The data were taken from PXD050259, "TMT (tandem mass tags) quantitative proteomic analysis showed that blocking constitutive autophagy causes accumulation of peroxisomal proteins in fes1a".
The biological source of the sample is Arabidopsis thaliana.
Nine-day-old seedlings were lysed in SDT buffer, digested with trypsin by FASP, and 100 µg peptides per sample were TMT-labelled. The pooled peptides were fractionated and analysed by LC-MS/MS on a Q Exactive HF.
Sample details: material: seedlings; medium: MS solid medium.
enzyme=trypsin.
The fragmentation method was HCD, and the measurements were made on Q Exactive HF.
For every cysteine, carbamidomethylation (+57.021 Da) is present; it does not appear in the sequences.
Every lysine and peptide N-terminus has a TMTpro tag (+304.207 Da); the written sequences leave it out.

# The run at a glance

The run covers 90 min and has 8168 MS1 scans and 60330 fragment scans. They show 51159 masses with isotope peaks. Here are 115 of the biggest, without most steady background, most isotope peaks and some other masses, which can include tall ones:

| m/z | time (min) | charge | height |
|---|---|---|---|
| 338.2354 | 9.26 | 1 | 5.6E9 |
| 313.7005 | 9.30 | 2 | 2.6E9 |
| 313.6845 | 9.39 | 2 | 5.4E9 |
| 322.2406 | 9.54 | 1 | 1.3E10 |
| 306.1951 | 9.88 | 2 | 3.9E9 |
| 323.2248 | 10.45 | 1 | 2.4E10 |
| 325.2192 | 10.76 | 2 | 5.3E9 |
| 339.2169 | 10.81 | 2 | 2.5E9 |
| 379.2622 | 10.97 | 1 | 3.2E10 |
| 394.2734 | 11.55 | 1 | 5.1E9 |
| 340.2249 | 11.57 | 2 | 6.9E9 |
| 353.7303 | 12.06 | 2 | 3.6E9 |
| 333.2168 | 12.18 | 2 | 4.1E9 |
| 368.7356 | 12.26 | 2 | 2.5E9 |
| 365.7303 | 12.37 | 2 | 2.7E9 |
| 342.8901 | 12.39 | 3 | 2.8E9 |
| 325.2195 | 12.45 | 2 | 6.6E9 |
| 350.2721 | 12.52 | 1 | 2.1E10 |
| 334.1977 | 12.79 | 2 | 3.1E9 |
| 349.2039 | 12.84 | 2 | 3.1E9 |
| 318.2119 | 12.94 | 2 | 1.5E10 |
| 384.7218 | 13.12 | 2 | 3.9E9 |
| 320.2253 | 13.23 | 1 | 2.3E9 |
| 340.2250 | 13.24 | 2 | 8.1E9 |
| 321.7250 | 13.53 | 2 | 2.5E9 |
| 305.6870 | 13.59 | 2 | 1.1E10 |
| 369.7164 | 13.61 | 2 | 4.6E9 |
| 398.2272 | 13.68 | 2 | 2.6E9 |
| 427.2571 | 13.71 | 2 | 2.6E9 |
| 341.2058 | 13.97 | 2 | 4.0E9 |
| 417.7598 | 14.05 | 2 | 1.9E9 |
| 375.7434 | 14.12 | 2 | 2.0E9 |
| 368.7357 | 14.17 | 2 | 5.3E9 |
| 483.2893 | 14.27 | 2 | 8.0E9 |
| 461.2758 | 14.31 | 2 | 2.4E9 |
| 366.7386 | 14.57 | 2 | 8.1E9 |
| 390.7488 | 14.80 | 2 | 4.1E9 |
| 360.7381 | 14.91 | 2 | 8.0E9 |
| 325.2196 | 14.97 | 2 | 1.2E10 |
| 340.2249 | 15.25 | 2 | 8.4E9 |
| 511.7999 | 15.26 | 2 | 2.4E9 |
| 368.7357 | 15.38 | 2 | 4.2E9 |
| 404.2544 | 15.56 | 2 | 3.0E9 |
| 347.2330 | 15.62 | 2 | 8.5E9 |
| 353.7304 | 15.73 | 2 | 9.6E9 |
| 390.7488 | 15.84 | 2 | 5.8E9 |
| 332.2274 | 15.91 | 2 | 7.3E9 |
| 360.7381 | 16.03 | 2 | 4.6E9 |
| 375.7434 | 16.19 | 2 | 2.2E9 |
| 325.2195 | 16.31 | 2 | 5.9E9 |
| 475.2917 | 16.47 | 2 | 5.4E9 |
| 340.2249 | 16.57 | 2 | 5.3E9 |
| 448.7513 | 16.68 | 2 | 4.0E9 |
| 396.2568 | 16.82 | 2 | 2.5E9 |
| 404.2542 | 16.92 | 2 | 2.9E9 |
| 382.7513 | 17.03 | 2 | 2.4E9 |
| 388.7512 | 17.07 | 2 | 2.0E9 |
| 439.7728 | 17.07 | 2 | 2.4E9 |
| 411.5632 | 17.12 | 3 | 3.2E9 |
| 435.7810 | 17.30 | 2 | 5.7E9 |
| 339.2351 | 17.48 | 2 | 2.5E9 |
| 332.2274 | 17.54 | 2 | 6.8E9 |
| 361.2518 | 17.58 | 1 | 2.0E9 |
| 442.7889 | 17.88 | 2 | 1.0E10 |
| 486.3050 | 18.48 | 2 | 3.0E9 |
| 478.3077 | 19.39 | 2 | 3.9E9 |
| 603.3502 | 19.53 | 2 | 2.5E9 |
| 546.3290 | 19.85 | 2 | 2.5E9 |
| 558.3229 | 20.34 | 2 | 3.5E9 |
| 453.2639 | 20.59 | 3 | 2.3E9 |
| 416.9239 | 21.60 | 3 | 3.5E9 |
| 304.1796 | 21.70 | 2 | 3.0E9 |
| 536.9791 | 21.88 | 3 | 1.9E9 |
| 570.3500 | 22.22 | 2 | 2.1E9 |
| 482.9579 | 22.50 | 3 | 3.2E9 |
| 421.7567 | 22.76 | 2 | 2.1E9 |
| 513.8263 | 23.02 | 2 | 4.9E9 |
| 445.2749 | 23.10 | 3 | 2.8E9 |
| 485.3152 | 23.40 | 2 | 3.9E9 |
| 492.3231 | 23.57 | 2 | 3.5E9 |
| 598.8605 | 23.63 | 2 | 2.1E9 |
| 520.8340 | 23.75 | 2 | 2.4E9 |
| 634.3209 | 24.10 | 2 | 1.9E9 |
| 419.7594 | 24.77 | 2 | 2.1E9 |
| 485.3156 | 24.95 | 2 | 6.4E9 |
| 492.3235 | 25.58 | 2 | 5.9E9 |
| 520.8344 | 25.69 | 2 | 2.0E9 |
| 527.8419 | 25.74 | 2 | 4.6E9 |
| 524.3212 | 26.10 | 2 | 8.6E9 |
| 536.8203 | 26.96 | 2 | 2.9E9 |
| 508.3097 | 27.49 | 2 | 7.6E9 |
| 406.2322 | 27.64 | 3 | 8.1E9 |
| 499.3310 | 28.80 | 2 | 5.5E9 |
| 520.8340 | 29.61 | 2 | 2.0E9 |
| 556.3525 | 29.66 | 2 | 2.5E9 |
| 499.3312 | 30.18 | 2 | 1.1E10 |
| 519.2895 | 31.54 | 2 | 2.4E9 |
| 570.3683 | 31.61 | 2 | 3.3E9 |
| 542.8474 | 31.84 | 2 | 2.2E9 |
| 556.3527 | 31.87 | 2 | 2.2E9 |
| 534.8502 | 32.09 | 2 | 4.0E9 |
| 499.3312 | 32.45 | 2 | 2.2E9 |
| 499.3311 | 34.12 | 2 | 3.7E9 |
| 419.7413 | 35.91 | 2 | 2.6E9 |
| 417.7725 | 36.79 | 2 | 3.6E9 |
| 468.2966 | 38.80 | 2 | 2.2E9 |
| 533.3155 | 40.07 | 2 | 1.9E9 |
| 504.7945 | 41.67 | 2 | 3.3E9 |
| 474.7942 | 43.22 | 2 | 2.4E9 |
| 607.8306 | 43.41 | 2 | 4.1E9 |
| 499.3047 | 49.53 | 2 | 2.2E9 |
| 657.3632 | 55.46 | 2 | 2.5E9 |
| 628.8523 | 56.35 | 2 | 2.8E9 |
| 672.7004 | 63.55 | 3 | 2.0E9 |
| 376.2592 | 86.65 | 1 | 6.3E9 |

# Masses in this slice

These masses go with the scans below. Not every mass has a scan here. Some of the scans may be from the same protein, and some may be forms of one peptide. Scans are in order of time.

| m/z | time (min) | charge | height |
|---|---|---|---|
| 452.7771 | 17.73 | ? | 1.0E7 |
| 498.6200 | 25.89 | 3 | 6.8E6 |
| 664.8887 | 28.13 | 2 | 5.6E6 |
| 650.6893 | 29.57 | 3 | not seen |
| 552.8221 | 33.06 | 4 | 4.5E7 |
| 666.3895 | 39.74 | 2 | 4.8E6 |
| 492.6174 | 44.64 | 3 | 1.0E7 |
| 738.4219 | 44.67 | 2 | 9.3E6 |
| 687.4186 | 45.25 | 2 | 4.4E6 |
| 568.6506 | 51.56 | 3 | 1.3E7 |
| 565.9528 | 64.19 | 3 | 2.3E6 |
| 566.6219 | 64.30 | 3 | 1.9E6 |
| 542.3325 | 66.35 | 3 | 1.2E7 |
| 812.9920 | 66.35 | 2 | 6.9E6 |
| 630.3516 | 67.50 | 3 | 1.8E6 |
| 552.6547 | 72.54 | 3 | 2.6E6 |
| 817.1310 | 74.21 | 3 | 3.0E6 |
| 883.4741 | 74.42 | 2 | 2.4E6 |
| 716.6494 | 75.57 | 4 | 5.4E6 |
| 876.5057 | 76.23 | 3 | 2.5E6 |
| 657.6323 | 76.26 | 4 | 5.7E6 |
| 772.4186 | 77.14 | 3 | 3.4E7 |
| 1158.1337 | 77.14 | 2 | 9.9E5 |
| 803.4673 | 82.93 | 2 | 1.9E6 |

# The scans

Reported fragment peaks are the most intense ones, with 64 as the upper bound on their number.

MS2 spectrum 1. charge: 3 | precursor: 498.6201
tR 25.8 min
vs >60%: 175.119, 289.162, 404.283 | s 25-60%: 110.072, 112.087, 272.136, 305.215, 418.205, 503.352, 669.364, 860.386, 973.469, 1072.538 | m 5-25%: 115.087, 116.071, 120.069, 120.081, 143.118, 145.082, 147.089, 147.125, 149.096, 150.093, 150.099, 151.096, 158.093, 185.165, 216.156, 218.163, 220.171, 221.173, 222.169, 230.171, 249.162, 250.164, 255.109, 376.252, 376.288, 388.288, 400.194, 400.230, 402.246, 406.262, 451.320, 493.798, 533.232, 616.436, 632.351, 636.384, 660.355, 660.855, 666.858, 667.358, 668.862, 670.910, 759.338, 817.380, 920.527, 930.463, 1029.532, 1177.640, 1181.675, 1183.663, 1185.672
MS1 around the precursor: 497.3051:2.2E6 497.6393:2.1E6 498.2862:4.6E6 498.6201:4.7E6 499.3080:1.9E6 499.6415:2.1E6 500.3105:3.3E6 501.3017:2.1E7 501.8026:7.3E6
Possible sequences: unassigned

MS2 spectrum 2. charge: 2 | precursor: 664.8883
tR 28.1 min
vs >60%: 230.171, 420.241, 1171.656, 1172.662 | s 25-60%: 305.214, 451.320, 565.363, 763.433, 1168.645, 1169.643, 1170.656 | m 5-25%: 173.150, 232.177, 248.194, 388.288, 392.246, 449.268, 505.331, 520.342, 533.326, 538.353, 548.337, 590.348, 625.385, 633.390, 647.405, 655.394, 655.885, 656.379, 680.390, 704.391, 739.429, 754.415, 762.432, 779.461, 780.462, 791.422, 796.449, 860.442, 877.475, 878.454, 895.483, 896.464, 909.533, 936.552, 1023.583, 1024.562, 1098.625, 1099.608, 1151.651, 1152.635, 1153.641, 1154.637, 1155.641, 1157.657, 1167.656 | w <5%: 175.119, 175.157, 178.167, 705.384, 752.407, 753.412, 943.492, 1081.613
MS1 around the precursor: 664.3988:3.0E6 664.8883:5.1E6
Possible sequences:
  DLGNSSK [99%]
From: Hypersensitive-induced response protein 4 (HIR4, Q9FHM7)
Annotated peaks:
cleaved tag: 305.214
a1: 392.246
b1: 420.241
y1: 451.320
a2: 505.331
y2-H2O: 520.342
b2: 533.326
y2: 538.353
b3: 590.348
y3: 625.385
p-H2O^2: 655.885
p-NH3^2: 656.379
b4: 704.391
y4: 739.429
b5: 791.422
y5: 796.449
b6-H2O: 860.442
b6: 878.454
y6: 909.533

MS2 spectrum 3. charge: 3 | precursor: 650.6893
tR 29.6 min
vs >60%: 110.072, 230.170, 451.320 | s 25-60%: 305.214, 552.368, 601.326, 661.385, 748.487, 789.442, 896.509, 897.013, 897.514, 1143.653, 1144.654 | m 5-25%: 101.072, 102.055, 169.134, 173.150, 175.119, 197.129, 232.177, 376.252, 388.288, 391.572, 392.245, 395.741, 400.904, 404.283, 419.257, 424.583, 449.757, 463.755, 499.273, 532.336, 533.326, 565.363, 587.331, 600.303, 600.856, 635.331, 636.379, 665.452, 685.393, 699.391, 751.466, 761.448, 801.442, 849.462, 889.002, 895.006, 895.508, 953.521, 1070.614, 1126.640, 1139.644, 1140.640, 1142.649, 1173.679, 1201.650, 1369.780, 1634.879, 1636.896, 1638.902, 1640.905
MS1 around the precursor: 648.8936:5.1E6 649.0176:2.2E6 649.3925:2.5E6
Possible sequences:
  NIEQHASDSVNK [99%]
From: Ras-related protein RABE1e (RABE1E, Q9SF91) (or a close relative)
Annotated peaks:
Q immonium: 101.072
E immonium: 102.055
H immonium: 110.072
cleaved tag: 305.214
b1: 419.257
y1: 451.320
b5^2: 463.755
b6^2: 499.273
b2: 532.336
y2: 565.363
b8^2: 600.303
b3: 661.385
y4: 751.466
a4: 761.448
b4: 789.442
y5-NH3: 849.462
y6: 953.521

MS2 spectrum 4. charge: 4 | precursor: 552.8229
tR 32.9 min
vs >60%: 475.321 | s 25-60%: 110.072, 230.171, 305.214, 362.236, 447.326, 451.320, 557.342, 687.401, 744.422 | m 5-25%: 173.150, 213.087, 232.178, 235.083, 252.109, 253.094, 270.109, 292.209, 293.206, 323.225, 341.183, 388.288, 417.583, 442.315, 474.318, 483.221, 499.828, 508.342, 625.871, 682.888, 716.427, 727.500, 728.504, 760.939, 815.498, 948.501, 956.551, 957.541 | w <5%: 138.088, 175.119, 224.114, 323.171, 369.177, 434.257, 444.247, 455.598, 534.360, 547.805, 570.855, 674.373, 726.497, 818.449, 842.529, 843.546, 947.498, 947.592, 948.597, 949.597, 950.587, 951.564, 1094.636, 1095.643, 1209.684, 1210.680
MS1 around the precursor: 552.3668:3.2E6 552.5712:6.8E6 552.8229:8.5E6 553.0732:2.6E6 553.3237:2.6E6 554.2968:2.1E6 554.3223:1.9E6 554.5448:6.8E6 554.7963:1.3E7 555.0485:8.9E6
Possible sequences:
  GLPN(+0.98)GVNHDDKK picked at isotope +1 [90%]
From: NAP1-related protein 1 (NRP1, Q9CA59)
Annotated peaks:
H immonium: 110.072
internal-PN(+0.98): 213.087
internal-NH-CO: 224.114
internal-NH: 252.109
internal-HD: 253.094
internal-PN(+0.98)G: 270.109
cleaved tag: 305.214
b1: 362.236
internal-PN(+0.98)GV: 369.177
y5^3: 417.583
y2^2: 442.315
a2: 447.326
y1: 451.320
y6^3: 455.598
b2: 475.321
internal-PN(+0.98)GVN: 483.221
y3^2: 499.828
b8^2: 547.805
y4^2: 557.342
y5^2: 625.871
y6-NH3^2: 674.373
y6^2: 682.888
b4: 687.401
a5: 716.427
b5: 744.422
y8^2: 760.939
y9^2: 818.449
b7: 957.541

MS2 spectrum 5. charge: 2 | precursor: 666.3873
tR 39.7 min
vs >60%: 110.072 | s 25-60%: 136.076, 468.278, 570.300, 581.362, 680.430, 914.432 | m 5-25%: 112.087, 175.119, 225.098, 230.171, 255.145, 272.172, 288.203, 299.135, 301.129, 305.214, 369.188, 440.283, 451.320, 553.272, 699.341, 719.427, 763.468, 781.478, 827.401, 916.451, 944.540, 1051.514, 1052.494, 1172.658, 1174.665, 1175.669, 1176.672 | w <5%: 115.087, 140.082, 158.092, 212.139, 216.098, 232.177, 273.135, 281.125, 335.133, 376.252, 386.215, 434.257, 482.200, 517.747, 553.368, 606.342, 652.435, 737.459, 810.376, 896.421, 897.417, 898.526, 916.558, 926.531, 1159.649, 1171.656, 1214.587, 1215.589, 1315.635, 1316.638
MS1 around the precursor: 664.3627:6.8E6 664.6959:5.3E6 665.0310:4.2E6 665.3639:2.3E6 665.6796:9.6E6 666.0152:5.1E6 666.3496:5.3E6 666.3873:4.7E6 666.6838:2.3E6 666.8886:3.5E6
Possible sequences:
  ETALLNNPR [90%]
From: Amine oxidase domain-containing protein (At3g23530, A0A654FBA2)
Annotated peaks:
R-NH3 immonium: 112.087
y1-NH3: 158.092
y1: 175.119
y2-NH3: 255.145
y2: 272.172
cleaved tag: 305.214
y3-NH3: 369.188
y3: 386.215
b1: 434.257
b3: 606.342
b4: 719.427
Looks chimeric with: YLVTYHSQEPSNPR [z=3] - y5 570.300, b2 581.362, b3 680.430, y6 699.341, b4 781.478, y7 827.401, y8 914.432, b5 944.540

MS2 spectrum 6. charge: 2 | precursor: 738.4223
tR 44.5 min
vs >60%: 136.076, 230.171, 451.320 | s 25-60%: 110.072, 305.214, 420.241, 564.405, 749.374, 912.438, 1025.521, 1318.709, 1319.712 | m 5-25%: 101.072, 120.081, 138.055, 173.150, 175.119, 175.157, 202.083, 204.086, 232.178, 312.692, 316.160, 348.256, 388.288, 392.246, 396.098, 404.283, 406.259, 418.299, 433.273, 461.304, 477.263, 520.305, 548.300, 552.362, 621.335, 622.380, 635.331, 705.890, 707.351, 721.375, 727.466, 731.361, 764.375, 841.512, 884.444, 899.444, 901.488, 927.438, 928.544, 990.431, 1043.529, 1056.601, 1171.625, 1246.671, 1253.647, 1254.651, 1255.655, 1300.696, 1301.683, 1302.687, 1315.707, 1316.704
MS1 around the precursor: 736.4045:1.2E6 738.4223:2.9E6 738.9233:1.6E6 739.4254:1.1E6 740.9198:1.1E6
Possible sequences:
  DGASNYLK [99%]
From: Arginine biosynthesis bifunctional protein ArgJ, chloroplastic (At2g37500, Q9ZUR7)
Annotated peaks:
Y immonium: 136.076
internal-SN: 202.083
cleaved tag: 305.214
a1: 392.246
b1: 420.241
y1: 451.320
b2: 477.263
a3: 520.305
b3: 548.300
y2: 564.405
b4: 635.331
a5: 721.375
y3: 727.466
b5-H2O: 731.361
b5: 749.374
y4: 841.512
a6: 884.444
b6: 912.438
y5: 928.544
b7: 1025.521
y7: 1056.601

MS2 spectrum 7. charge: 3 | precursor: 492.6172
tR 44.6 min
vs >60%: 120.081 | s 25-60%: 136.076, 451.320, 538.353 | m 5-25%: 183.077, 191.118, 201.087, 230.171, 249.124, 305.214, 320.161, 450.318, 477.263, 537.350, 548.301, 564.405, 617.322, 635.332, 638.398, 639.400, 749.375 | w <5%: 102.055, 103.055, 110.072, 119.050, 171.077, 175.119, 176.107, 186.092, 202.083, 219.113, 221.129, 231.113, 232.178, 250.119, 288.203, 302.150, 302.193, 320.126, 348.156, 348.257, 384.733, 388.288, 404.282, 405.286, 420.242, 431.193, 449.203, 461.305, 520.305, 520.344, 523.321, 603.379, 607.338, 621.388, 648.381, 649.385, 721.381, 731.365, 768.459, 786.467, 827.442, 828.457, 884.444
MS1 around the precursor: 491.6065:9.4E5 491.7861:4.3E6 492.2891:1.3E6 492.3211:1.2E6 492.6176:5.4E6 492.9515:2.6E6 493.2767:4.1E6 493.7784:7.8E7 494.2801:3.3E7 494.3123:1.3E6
The same neutral mass as scan 6, at another charge and at about the same time. Shared peaks include scan 6's b1, b2, b3, b4, b5, y1 and y2.
Possible sequences:
  DGASNYLK [99%]
From: Arginine biosynthesis bifunctional protein ArgJ, chloroplastic (At2g37500, Q9ZUR7)
Annotated peaks:
Y immonium: 136.076
cleaved tag: 305.214
b1: 420.242
y1: 451.320
b2: 477.263
a3: 520.305
b3: 548.301
y2: 564.405
a4: 607.338
b4-H2O: 617.322
b4: 635.332
a5: 721.381
b5-H2O: 731.365
b5: 749.375

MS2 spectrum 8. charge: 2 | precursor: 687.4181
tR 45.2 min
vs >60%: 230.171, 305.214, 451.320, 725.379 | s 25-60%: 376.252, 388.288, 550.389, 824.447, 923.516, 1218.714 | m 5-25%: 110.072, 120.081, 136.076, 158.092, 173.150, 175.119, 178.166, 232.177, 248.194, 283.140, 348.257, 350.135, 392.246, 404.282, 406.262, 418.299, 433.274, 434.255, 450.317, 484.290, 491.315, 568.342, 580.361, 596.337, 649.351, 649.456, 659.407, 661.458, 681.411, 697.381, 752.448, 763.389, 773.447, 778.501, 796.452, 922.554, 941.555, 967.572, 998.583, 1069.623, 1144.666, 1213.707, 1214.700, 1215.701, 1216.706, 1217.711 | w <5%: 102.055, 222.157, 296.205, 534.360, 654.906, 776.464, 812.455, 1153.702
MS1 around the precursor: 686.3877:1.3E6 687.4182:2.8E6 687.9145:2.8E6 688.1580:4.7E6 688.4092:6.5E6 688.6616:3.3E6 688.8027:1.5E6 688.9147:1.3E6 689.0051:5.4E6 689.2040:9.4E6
Possible sequences:
  AGYEVVK [99%]
From: GCN5-related N-acetyltransferase 5, chloroplastic (GNAT5, Q9LR91)
Annotated peaks:
E immonium: 102.055
Y immonium: 136.076
cleaved tag: 305.214
a1: 348.257
internal-GYE: 350.135
b1: 376.252
b2: 433.274
y1: 451.320
y2: 550.389
a3: 568.342
b3: 596.337
y3: 649.456
a4: 697.381
b4: 725.379
y4: 778.501
a5: 796.452
b5: 824.447
b6: 923.516
y5: 941.555
y6: 998.583
Looks chimeric with: KDDAVKEEGLATEK [z=4] - y2 580.361, y3 681.411, y4 752.448, y6 922.554, b3 967.572

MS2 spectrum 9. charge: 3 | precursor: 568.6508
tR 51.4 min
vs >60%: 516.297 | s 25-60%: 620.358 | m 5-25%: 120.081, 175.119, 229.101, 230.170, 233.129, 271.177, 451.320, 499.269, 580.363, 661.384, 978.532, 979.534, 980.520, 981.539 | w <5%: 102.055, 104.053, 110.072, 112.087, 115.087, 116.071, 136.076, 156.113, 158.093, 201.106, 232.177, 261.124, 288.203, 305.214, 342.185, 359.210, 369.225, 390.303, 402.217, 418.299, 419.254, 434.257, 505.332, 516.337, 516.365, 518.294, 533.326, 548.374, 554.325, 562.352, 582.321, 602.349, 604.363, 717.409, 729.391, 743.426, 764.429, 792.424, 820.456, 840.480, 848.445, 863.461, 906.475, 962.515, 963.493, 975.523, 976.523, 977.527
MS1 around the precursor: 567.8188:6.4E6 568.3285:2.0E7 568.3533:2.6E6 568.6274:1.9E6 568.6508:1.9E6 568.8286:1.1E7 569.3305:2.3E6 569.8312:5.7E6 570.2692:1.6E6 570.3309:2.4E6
Possible sequences:
  EVAGMAPYEK picked at isotope +1 [99%]
From: Large ribosomal subunit protein eL36z (RPL36A, O80929)
Annotated peaks:
E immonium: 102.055
M immonium: 104.053
Y immonium: 136.076
cleaved tag: 305.214
b1: 434.257
y1: 451.320
a2: 505.332
b2: 533.326
y2-H2O: 562.352
y2: 580.363
b3: 604.363
b4: 661.384
y3: 743.426
a5: 764.429
b5: 792.424
y4: 840.480
b6: 863.461

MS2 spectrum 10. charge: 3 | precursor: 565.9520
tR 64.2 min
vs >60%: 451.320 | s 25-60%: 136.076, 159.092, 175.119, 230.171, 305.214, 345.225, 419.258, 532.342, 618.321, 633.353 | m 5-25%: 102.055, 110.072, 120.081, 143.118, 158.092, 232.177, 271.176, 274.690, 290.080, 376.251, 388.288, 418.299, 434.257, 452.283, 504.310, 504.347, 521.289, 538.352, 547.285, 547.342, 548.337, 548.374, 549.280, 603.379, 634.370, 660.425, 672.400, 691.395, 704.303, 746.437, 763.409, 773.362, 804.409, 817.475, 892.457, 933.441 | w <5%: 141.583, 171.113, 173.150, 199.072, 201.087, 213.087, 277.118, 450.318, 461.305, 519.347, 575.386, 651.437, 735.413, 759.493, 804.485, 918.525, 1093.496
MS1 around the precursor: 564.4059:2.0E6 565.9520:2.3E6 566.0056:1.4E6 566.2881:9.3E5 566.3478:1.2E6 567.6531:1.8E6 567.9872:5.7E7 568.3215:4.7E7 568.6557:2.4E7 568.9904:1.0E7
Possible sequences:
  NLACEWASDGIR [99%]
From: Tropinone reductase homolog At1g07440 (At1g07440, P0DKI3)
Annotated peaks:
E immonium: 102.055
y1-NH3: 158.092
W immonium: 159.092
y1: 175.119
y2-NH3: 271.176
cleaved tag: 305.214
y3: 345.225
b1: 419.258
a2: 504.347
b2: 532.342
y5: 547.285
a3: 575.386
b3: 603.379
y6: 618.321
a4: 735.413
b4: 763.409
y7: 804.409
b5: 892.457
y8: 933.441

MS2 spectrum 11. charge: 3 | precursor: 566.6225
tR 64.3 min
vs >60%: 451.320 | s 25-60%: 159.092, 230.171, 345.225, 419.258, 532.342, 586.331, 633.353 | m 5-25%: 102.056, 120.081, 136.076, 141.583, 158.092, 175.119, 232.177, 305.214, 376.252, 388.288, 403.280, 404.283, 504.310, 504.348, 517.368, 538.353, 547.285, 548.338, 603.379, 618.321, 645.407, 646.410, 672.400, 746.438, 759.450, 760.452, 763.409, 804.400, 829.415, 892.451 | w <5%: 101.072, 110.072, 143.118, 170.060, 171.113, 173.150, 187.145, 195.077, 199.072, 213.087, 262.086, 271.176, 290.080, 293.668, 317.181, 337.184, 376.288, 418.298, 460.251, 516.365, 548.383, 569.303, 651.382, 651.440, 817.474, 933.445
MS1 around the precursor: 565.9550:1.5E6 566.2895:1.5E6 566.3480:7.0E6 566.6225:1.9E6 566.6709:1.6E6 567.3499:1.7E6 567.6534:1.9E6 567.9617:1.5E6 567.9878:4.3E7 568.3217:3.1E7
Possible sequences:
  NLACEWASDGIR picked at isotope +2 [99%]
From: Tropinone reductase homolog At1g07440 (At1g07440, P0DKI3)
Annotated peaks:
E immonium: 102.056
y1-NH3: 158.092
W immonium: 159.092
y1: 175.119
y2-NH3: 271.176
cleaved tag: 305.214
y3: 345.225
b1: 419.258
y4: 460.251
a2: 504.348
b2: 532.342
y5: 547.285
b3: 603.379
y6: 618.321
b4: 763.409
y7: 804.400
b5: 892.451
y8: 933.445

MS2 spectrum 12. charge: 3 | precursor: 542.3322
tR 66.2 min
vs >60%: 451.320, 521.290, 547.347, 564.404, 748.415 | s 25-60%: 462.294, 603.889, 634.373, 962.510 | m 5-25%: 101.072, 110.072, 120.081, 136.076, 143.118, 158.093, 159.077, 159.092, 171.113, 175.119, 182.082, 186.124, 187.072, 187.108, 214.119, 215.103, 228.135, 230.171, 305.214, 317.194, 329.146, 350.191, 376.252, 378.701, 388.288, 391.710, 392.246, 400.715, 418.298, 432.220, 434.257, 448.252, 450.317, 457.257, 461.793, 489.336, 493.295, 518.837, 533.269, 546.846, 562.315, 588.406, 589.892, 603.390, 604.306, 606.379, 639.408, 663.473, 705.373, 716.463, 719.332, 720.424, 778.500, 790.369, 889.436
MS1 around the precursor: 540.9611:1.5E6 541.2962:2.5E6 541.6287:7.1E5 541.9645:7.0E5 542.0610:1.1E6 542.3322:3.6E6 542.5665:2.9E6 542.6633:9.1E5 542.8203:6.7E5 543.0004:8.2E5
Possible sequences:
  SEINVDVLK [99%]
From: Fructokinase-like 2, chloroplastic (FLN2, F4I0K2)
Annotated peaks:
cleaved tag: 305.214
internal-NVD: 329.146
b1: 392.246
y1: 451.320
a2: 493.295
b2: 521.290
y2: 564.404
a3: 606.379
b3: 634.373
y3: 663.473
a4: 720.424
b4: 748.415
y4: 778.500
b6: 962.510
Looks chimeric with: KADIGIAVADATDAAR [z=4] - y1 175.119, y3 317.194, y4 432.220, y5 533.269, y6 604.306, y7 719.332, y8 790.369, y9 889.436

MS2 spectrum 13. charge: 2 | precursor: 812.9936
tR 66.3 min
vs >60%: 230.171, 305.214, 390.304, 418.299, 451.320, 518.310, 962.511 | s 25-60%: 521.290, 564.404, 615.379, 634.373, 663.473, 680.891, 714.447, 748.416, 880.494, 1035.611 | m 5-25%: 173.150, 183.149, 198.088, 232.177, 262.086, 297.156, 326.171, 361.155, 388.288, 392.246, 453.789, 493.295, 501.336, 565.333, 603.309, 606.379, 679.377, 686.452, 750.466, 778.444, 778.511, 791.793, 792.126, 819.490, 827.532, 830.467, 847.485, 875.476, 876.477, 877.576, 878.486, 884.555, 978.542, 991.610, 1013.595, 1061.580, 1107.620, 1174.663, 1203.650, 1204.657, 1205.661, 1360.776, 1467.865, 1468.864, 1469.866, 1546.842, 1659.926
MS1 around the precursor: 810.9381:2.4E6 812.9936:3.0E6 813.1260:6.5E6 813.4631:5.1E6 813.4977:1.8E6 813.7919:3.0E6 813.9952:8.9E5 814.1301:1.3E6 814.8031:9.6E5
Same neutral mass as scan 12, in a different charge state and at about the same time. Recurring here: that scan's b1, b2, b3, b4, b6, y1, y2 and y3.
Possible sequences:
  SEINVDVLK [99%]
From: Fructokinase-like 2, chloroplastic (FLN2, F4I0K2)
Annotated peaks:
cleaved tag: 305.214
b1: 392.246
y1: 451.320
a2: 493.295
b2: 521.290
y2: 564.404
a3: 606.379
b3: 634.373
y3: 663.473
b4: 748.416
a5: 819.490
b5: 847.485
y5: 877.576
b6: 962.511
y6: 991.610
b7: 1061.580
b8: 1174.663
Looks chimeric with: IM(+15.99)NVLGEPIDERGEIK [z=3] - b2 565.333, b3 679.377, y4 750.466, b4 778.444, y6 1035.611, y9 1360.776, y11 1546.842, y12 1659.926

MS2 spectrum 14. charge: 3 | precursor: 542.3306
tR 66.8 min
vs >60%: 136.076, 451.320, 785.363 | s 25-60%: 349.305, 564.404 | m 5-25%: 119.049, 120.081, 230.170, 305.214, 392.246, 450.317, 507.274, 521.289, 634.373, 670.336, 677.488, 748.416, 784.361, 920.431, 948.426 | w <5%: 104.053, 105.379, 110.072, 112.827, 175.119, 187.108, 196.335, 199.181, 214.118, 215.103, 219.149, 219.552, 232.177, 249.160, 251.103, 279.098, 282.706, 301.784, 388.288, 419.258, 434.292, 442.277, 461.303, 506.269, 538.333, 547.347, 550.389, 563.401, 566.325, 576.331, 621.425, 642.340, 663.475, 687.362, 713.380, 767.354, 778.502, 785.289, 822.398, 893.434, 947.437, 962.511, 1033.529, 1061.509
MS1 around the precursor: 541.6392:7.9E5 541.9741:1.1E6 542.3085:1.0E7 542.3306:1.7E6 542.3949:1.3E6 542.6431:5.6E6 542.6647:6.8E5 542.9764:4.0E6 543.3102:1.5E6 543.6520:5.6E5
The same neutral mass as scan 13, at another charge and at about the same time. Shared peaks include scan 13's b1, b2, b3, b4, b6, y1, y2 and y3.
Possible sequences:
  SEINVDVLK [99%]
From: Fructokinase-like 2, chloroplastic (FLN2, F4I0K2)
Annotated peaks:
y2^2: 282.706
cleaved tag: 305.214
b1: 392.246
y1-NH3: 434.292
y1: 451.320
b2: 521.289
y2: 564.404
b3: 634.373
y3: 663.475
b4: 748.416
y4: 778.502
b6: 962.511
Looks chimeric with: VDGMDALAVK [z=3] - y2 550.389, b3 576.331, y3 621.425, b5 822.398, b6 893.434

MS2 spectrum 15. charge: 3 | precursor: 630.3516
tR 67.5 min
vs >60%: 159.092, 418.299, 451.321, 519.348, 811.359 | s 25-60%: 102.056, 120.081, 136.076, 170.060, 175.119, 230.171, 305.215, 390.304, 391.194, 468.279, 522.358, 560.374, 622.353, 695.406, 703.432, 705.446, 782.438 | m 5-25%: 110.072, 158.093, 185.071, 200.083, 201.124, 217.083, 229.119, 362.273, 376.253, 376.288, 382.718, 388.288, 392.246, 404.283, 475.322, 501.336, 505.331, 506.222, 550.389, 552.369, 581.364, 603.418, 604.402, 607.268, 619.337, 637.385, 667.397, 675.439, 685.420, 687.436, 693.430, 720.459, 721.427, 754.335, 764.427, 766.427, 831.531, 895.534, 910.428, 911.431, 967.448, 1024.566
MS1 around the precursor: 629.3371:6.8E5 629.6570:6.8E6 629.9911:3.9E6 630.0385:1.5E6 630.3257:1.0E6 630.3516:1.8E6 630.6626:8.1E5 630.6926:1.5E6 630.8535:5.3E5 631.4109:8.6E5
Possible sequences:
  YLNSLEVEDAK [90%]
From: NAP1-related protein 1 (NRP1, Q9CA59)
Annotated peaks:
E immonium: 102.056
Y immonium: 136.076
cleaved tag: 305.215
y1: 451.321
b1: 468.279
y2-NH3: 505.331
y2: 522.358
b2: 581.364
y3: 637.385
b3: 695.406
b4-H2O: 764.427
y4: 766.427
b4: 782.438
b6: 1024.566

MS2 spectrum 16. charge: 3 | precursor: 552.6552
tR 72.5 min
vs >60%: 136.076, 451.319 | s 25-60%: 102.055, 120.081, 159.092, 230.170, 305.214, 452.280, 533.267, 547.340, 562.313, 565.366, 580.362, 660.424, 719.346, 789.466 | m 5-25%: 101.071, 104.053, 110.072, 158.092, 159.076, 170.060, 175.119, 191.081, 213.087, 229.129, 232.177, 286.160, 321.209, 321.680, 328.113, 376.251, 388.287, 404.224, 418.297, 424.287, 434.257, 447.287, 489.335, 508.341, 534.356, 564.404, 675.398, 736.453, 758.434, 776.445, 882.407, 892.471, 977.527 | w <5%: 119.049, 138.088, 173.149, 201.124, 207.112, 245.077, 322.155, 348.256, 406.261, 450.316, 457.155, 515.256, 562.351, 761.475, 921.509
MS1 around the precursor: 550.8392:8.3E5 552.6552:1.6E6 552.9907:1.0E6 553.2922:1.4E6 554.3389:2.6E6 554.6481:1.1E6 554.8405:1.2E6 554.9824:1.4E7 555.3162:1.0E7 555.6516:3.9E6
Possible sequences:
  ELLEMGVEK [99%]
From: hypothetical protein (AT9943_LOCUS13704, A0A7G2ERH2)
Annotated peaks:
E immonium: 102.055
M immonium: 104.053
cleaved tag: 305.214
a1: 406.261
b1: 434.257
y1: 451.319
b2: 547.340
y2-H2O: 562.351
y2: 580.362
b3: 660.424
y4: 736.453
a4: 761.475
b4: 789.466
b6: 977.527
Looks chimeric with: AADLTYWESAAR [z=3] - y1 175.119, y4 404.224, b2 447.287, y5 533.267, b3 562.313, b4 675.398, y6 719.346, b5 776.445, y7 882.407

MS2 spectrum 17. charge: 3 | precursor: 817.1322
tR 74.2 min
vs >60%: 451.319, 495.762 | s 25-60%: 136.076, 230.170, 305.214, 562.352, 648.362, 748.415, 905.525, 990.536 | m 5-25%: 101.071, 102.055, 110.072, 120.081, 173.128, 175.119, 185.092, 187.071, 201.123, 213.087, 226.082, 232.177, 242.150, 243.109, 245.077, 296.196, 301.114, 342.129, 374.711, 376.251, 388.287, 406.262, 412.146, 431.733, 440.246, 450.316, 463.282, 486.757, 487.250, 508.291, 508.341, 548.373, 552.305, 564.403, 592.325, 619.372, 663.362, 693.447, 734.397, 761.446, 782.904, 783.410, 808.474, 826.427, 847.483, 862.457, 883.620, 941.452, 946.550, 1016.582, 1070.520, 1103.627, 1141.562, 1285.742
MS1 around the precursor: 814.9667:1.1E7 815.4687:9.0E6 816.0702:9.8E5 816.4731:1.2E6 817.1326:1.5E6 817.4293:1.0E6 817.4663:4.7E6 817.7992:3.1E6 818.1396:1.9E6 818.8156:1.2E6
Possible sequences:
  TGVGENQLISIQPDELK [99%]
From: Vesicle-associated protein 2-1 (PVA21, Q9LVU1)
Annotated peaks:
Q immonium: 101.071
E immonium: 102.055
internal-GEN: 301.114
cleaved tag: 305.214
internal-PDE: 342.129
b1: 406.262
y1: 451.319
b2: 463.282
y6-H2O^2: 508.291
b3: 562.352
y2: 564.403
b4: 619.372
y3: 693.447
b5: 748.415
y4: 808.474
b6: 862.457
y5: 905.525

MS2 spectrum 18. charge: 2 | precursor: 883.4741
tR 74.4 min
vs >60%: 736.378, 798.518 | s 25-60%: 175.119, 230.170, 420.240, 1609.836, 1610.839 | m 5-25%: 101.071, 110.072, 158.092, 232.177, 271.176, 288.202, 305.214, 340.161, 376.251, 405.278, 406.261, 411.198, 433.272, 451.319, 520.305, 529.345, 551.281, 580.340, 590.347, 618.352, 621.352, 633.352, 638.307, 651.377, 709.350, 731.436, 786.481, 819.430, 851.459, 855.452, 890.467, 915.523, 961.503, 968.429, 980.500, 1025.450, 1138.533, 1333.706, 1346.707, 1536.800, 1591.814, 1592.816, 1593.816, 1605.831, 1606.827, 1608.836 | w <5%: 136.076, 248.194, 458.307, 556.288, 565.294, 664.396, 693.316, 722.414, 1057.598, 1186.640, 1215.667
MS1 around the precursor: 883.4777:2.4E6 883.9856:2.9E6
Possible sequences:
  DMSASGDGIVAGLIR [99%]
From: Fructokinase-like 2, chloroplastic (FLN2, F4I0K2)
Annotated peaks:
y1-NH3: 158.092
y1: 175.119
y2-NH3: 271.176
y2: 288.202
cleaved tag: 305.214
b1: 420.240
y4: 458.307
y5: 529.345
b2: 551.281
b3: 638.307
b4: 709.350
y8: 798.518
b7: 968.429
b8: 1025.450
y11: 1057.598
b9: 1138.533
y13: 1215.667
y14: 1346.707

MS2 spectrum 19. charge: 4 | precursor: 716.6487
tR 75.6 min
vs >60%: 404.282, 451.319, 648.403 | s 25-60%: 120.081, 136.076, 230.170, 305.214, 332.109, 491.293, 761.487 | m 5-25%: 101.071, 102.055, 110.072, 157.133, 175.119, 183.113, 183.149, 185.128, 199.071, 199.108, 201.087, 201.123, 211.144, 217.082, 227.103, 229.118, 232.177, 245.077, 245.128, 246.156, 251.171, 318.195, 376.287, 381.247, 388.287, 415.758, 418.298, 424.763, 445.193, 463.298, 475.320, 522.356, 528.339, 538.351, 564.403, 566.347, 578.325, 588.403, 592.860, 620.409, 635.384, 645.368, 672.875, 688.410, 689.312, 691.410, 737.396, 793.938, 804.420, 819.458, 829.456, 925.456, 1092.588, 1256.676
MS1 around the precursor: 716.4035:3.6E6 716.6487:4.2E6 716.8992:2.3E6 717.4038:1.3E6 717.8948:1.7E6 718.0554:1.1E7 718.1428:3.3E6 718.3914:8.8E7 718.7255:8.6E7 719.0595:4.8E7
Possible sequences:
  VPFISEDIALECEGKDK picked at isotope +1 [99%]
From: Photosystem I reaction center subunit N, chloroplastic (PSAN, P49107)
Annotated peaks:
E immonium: 102.055
F immonium: 120.081
internal-IA-CO: 157.133
internal-IS-H2O: 183.113
internal-IA: 185.128
internal-SE-H2O: 199.071
internal-IS: 201.123
internal-SE: 217.082
internal-DI: 229.118
internal-ED: 245.077
internal-PF: 245.128
cleaved tag: 305.214
internal-SED: 332.109
a1: 376.287
b1: 404.282
internal-ISED: 445.193
y1: 451.319
y4^2: 528.339
y2: 566.347
y5^2: 592.860
a3: 620.409
b3: 648.403
y6^2: 672.875
internal-PFISED: 689.312
y7^2: 737.396
b4: 761.487
y8^2: 793.938
y9^2: 829.456
b7: 1092.588

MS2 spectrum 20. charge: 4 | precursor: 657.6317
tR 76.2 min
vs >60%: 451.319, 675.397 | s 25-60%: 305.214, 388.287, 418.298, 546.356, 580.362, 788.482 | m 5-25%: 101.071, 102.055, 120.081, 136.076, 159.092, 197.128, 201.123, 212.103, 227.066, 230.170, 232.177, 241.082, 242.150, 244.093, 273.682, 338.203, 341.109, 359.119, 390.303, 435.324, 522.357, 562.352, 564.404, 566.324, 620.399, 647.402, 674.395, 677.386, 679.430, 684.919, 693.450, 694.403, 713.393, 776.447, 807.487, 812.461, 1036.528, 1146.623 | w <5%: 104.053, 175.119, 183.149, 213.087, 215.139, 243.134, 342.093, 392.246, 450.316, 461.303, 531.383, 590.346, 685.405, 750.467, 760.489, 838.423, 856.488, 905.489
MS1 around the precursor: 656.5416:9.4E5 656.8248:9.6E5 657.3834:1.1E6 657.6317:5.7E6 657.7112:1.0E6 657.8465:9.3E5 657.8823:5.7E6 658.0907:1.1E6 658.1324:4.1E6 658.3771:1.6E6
Possible sequences:
  LQEIQDDLEKINEK [99%]
From: NAP1-related protein 1 (NRP1, Q9CA59) (or a close relative)
Annotated peaks:
Q immonium: 101.071
E immonium: 102.055
internal-EI-CO: 215.139
internal-IQ: 242.150
internal-EI: 243.134
internal-QD: 244.093
cleaved tag: 305.214
internal-QDD: 359.119
a1: 390.303
b1: 418.298
y1: 451.319
b2: 546.356
y2-H2O: 562.352
y2: 580.362
y5^2: 620.399
a3: 647.402
b3: 675.397
y6^2: 684.919
y3: 694.403
a4: 760.489
b4: 788.482
y4: 807.487
y9^2: 856.488

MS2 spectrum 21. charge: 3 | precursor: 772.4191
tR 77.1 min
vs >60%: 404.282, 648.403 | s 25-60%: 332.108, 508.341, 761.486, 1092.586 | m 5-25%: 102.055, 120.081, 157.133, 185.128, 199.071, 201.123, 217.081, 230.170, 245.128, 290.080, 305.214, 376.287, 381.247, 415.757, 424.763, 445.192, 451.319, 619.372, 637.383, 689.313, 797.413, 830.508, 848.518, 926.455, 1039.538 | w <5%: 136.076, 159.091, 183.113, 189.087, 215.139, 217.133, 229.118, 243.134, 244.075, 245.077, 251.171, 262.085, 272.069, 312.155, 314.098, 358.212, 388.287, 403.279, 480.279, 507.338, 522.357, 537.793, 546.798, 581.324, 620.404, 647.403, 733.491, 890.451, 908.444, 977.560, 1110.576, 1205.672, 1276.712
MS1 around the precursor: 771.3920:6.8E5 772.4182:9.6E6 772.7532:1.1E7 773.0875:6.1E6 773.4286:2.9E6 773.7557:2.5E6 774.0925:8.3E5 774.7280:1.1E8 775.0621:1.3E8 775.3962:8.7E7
Possible sequences:
  VPFISEDIALECEGK [99%]
From: Photosystem I reaction center subunit N, chloroplastic (PSAN, P49107)
Annotated peaks:
E immonium: 102.055
F immonium: 120.081
internal-IA-CO: 157.133
internal-IS-H2O: 183.113
internal-IA: 185.128
internal-SE-CO: 189.087
internal-SE-H2O: 199.071
internal-IS: 201.123
internal-LE-CO: 215.139
internal-SE: 217.081
internal-PF-CO: 217.133
internal-DI: 229.118
internal-LE: 243.134
internal-ED: 245.077
internal-PF: 245.128
internal-EC-CO: 262.085
internal-EC-H2O: 272.069
internal-EC: 290.080
cleaved tag: 305.214
internal-SED-H2O: 314.098
internal-SED: 332.108
internal-PFI: 358.212
a1: 376.287
b1: 404.282
internal-ISED: 445.192
y1: 451.319
y2: 508.341
y3-H2O: 619.372
a3: 620.404
y3: 637.383
b3: 648.403
internal-PFISED: 689.313
a4: 733.491
b4: 761.486
y4: 797.413
b5-H2O: 830.508
b5: 848.518
y5-H2O: 908.444
y5: 926.455
b6: 977.560
y6: 1039.538
b7: 1092.586
y7: 1110.576
b8: 1205.672
b9: 1276.712

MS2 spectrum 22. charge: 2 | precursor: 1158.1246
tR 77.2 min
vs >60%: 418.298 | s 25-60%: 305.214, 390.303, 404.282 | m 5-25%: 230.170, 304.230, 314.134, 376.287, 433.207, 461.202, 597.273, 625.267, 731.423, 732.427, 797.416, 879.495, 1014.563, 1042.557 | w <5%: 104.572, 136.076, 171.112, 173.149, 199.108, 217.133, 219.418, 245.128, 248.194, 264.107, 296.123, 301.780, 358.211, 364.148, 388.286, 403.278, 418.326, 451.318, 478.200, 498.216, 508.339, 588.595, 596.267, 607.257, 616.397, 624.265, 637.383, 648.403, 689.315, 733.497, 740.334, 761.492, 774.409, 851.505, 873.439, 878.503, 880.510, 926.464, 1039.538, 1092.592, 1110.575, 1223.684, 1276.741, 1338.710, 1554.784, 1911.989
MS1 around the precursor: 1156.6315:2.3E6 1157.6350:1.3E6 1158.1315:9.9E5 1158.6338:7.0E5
The same neutral mass as scan 21, at another charge and at about the same time. Recurring here: scan 21's b7, y1, y2, y3, y4, y5, y6 and y7.
Possible sequences:
  VPFISEDIALECEGK [99%]
From: Photosystem I reaction center subunit N, chloroplastic (PSAN, P49107)
Annotated peaks:
cleaved tag: 305.214
internal-PFI: 358.211
a1: 376.287
b1: 404.282
y1: 451.318
y2: 508.339
y3: 637.383
b3: 648.403
internal-PFISED: 689.315
a4: 733.497
b4: 761.492
y4: 797.416
y5: 926.464
y6: 1039.538
b7: 1092.592
y7: 1110.575
y8: 1223.684
y9: 1338.710
y11: 1554.784
y14: 1911.989

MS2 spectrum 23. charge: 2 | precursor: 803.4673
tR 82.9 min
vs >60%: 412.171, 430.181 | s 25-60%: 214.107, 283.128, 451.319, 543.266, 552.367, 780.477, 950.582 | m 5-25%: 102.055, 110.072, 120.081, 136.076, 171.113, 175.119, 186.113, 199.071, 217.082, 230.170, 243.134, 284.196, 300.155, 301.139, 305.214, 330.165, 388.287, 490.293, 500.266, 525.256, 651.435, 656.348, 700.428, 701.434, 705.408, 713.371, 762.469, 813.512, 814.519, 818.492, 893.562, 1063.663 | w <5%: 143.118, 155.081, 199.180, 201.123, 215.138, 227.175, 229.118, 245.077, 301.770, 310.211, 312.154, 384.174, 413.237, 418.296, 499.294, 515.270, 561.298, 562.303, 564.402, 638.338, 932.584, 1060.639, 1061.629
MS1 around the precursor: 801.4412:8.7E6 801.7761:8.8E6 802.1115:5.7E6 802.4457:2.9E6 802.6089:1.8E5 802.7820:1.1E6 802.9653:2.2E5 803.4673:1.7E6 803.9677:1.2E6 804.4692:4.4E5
Possible sequences:
  M(+15.99)GFGLESIK [85%]
From: Zinc finger protein CONSTANS-LIKE 5 (COL5, Q9FHH8)
Annotated peaks:
E immonium: 102.055
F immonium: 120.081
internal-GLE: 300.155
cleaved tag: 305.214
internal-LES-H2O: 312.154
internal-LES: 330.165
y1: 451.319
y2: 564.402
y3: 651.435
y4-H2O: 762.469
y4: 780.477
y5: 893.562
y6: 950.582

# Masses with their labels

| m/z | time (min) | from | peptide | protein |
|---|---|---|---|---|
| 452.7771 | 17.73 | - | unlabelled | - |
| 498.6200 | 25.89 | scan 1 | unlabelled | - |
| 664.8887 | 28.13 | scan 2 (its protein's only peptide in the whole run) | DLGNSSK | HIR4 (rests on one peptide) |
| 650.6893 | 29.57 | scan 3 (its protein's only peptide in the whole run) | NIEQHASDSVNK | RABE1E (or a close relative) (rests on one peptide) |
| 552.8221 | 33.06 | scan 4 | GLPN(+0.98)GVNHDDKK picked at isotope +1 | NRP1 |
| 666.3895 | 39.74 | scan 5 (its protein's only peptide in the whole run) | ETALLNNPR | Amine oxidase domain-containing protein (A0A654FBA2) (rests on one peptide) |
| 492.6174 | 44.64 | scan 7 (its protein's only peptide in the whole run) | DGASNYLK | At2g37500 (rests on one peptide) |
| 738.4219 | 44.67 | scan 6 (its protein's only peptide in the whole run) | DGASNYLK | At2g37500 (rests on one peptide) |
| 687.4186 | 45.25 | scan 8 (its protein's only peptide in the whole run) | AGYEVVK | GNAT5 (rests on one peptide) |
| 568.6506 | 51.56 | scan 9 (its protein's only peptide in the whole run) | EVAGMAPYEK picked at isotope +1 | RPL36A (rests on one peptide) |
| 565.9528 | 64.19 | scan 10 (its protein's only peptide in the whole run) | NLACEWASDGIR | At1g07440 (rests on one peptide) |
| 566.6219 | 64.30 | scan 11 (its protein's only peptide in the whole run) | NLACEWASDGIR picked at isotope +2 | At1g07440 (rests on one peptide) |
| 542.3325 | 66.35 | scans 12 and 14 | SEINVDVLK | FLN2 |
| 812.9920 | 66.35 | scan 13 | SEINVDVLK | FLN2 |
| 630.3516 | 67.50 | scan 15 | YLNSLEVEDAK | NRP1 |
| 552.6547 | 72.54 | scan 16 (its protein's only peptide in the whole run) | ELLEMGVEK | hypothetical protein (A0A7G2ERH2) (rests on one peptide) |
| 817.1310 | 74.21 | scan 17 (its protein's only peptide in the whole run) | TGVGENQLISIQPDELK | PVA21 (rests on one peptide) |
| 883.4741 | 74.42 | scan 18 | DMSASGDGIVAGLIR | FLN2 |
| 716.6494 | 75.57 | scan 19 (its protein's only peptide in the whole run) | VPFISEDIALECEGKDK picked at isotope +1 | PSAN (rests on one peptide) |
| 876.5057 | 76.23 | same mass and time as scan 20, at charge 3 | LQEIQDDLEKINEK | NRP1 (or a close relative) |
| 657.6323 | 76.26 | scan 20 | LQEIQDDLEKINEK | NRP1 (or a close relative) |
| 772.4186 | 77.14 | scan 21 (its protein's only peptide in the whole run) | VPFISEDIALECEGK | PSAN (rests on one peptide) |
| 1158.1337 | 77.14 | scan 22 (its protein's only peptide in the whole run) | VPFISEDIALECEGK | PSAN (rests on one peptide) |
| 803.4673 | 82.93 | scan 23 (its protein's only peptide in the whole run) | M(+15.99)GFGLESIK | COL5 (rests on one peptide) |

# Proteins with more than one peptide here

- Scans 4, 15 and 20: 3 peptides of NAP1-related protein 1 (NRP1, Q9CA59). These scans cover residues 34-47, 105-115 and 164-175 of its 256 residues. 1 of the peptides could also come from a close relative.
- Scans 12, 13, 14 and 18: 2 peptides of Fructokinase-like 2, chloroplastic (FLN2, F4I0K2). These scans cover residues 334-342 and 490-504 of its 614 residues.
- Scans 19, 21 and 22: 2 peptides of Photosystem I reaction center subunit N, chloroplastic (PSAN, P49107). These scans cover residues 144-160 of its 171 residues.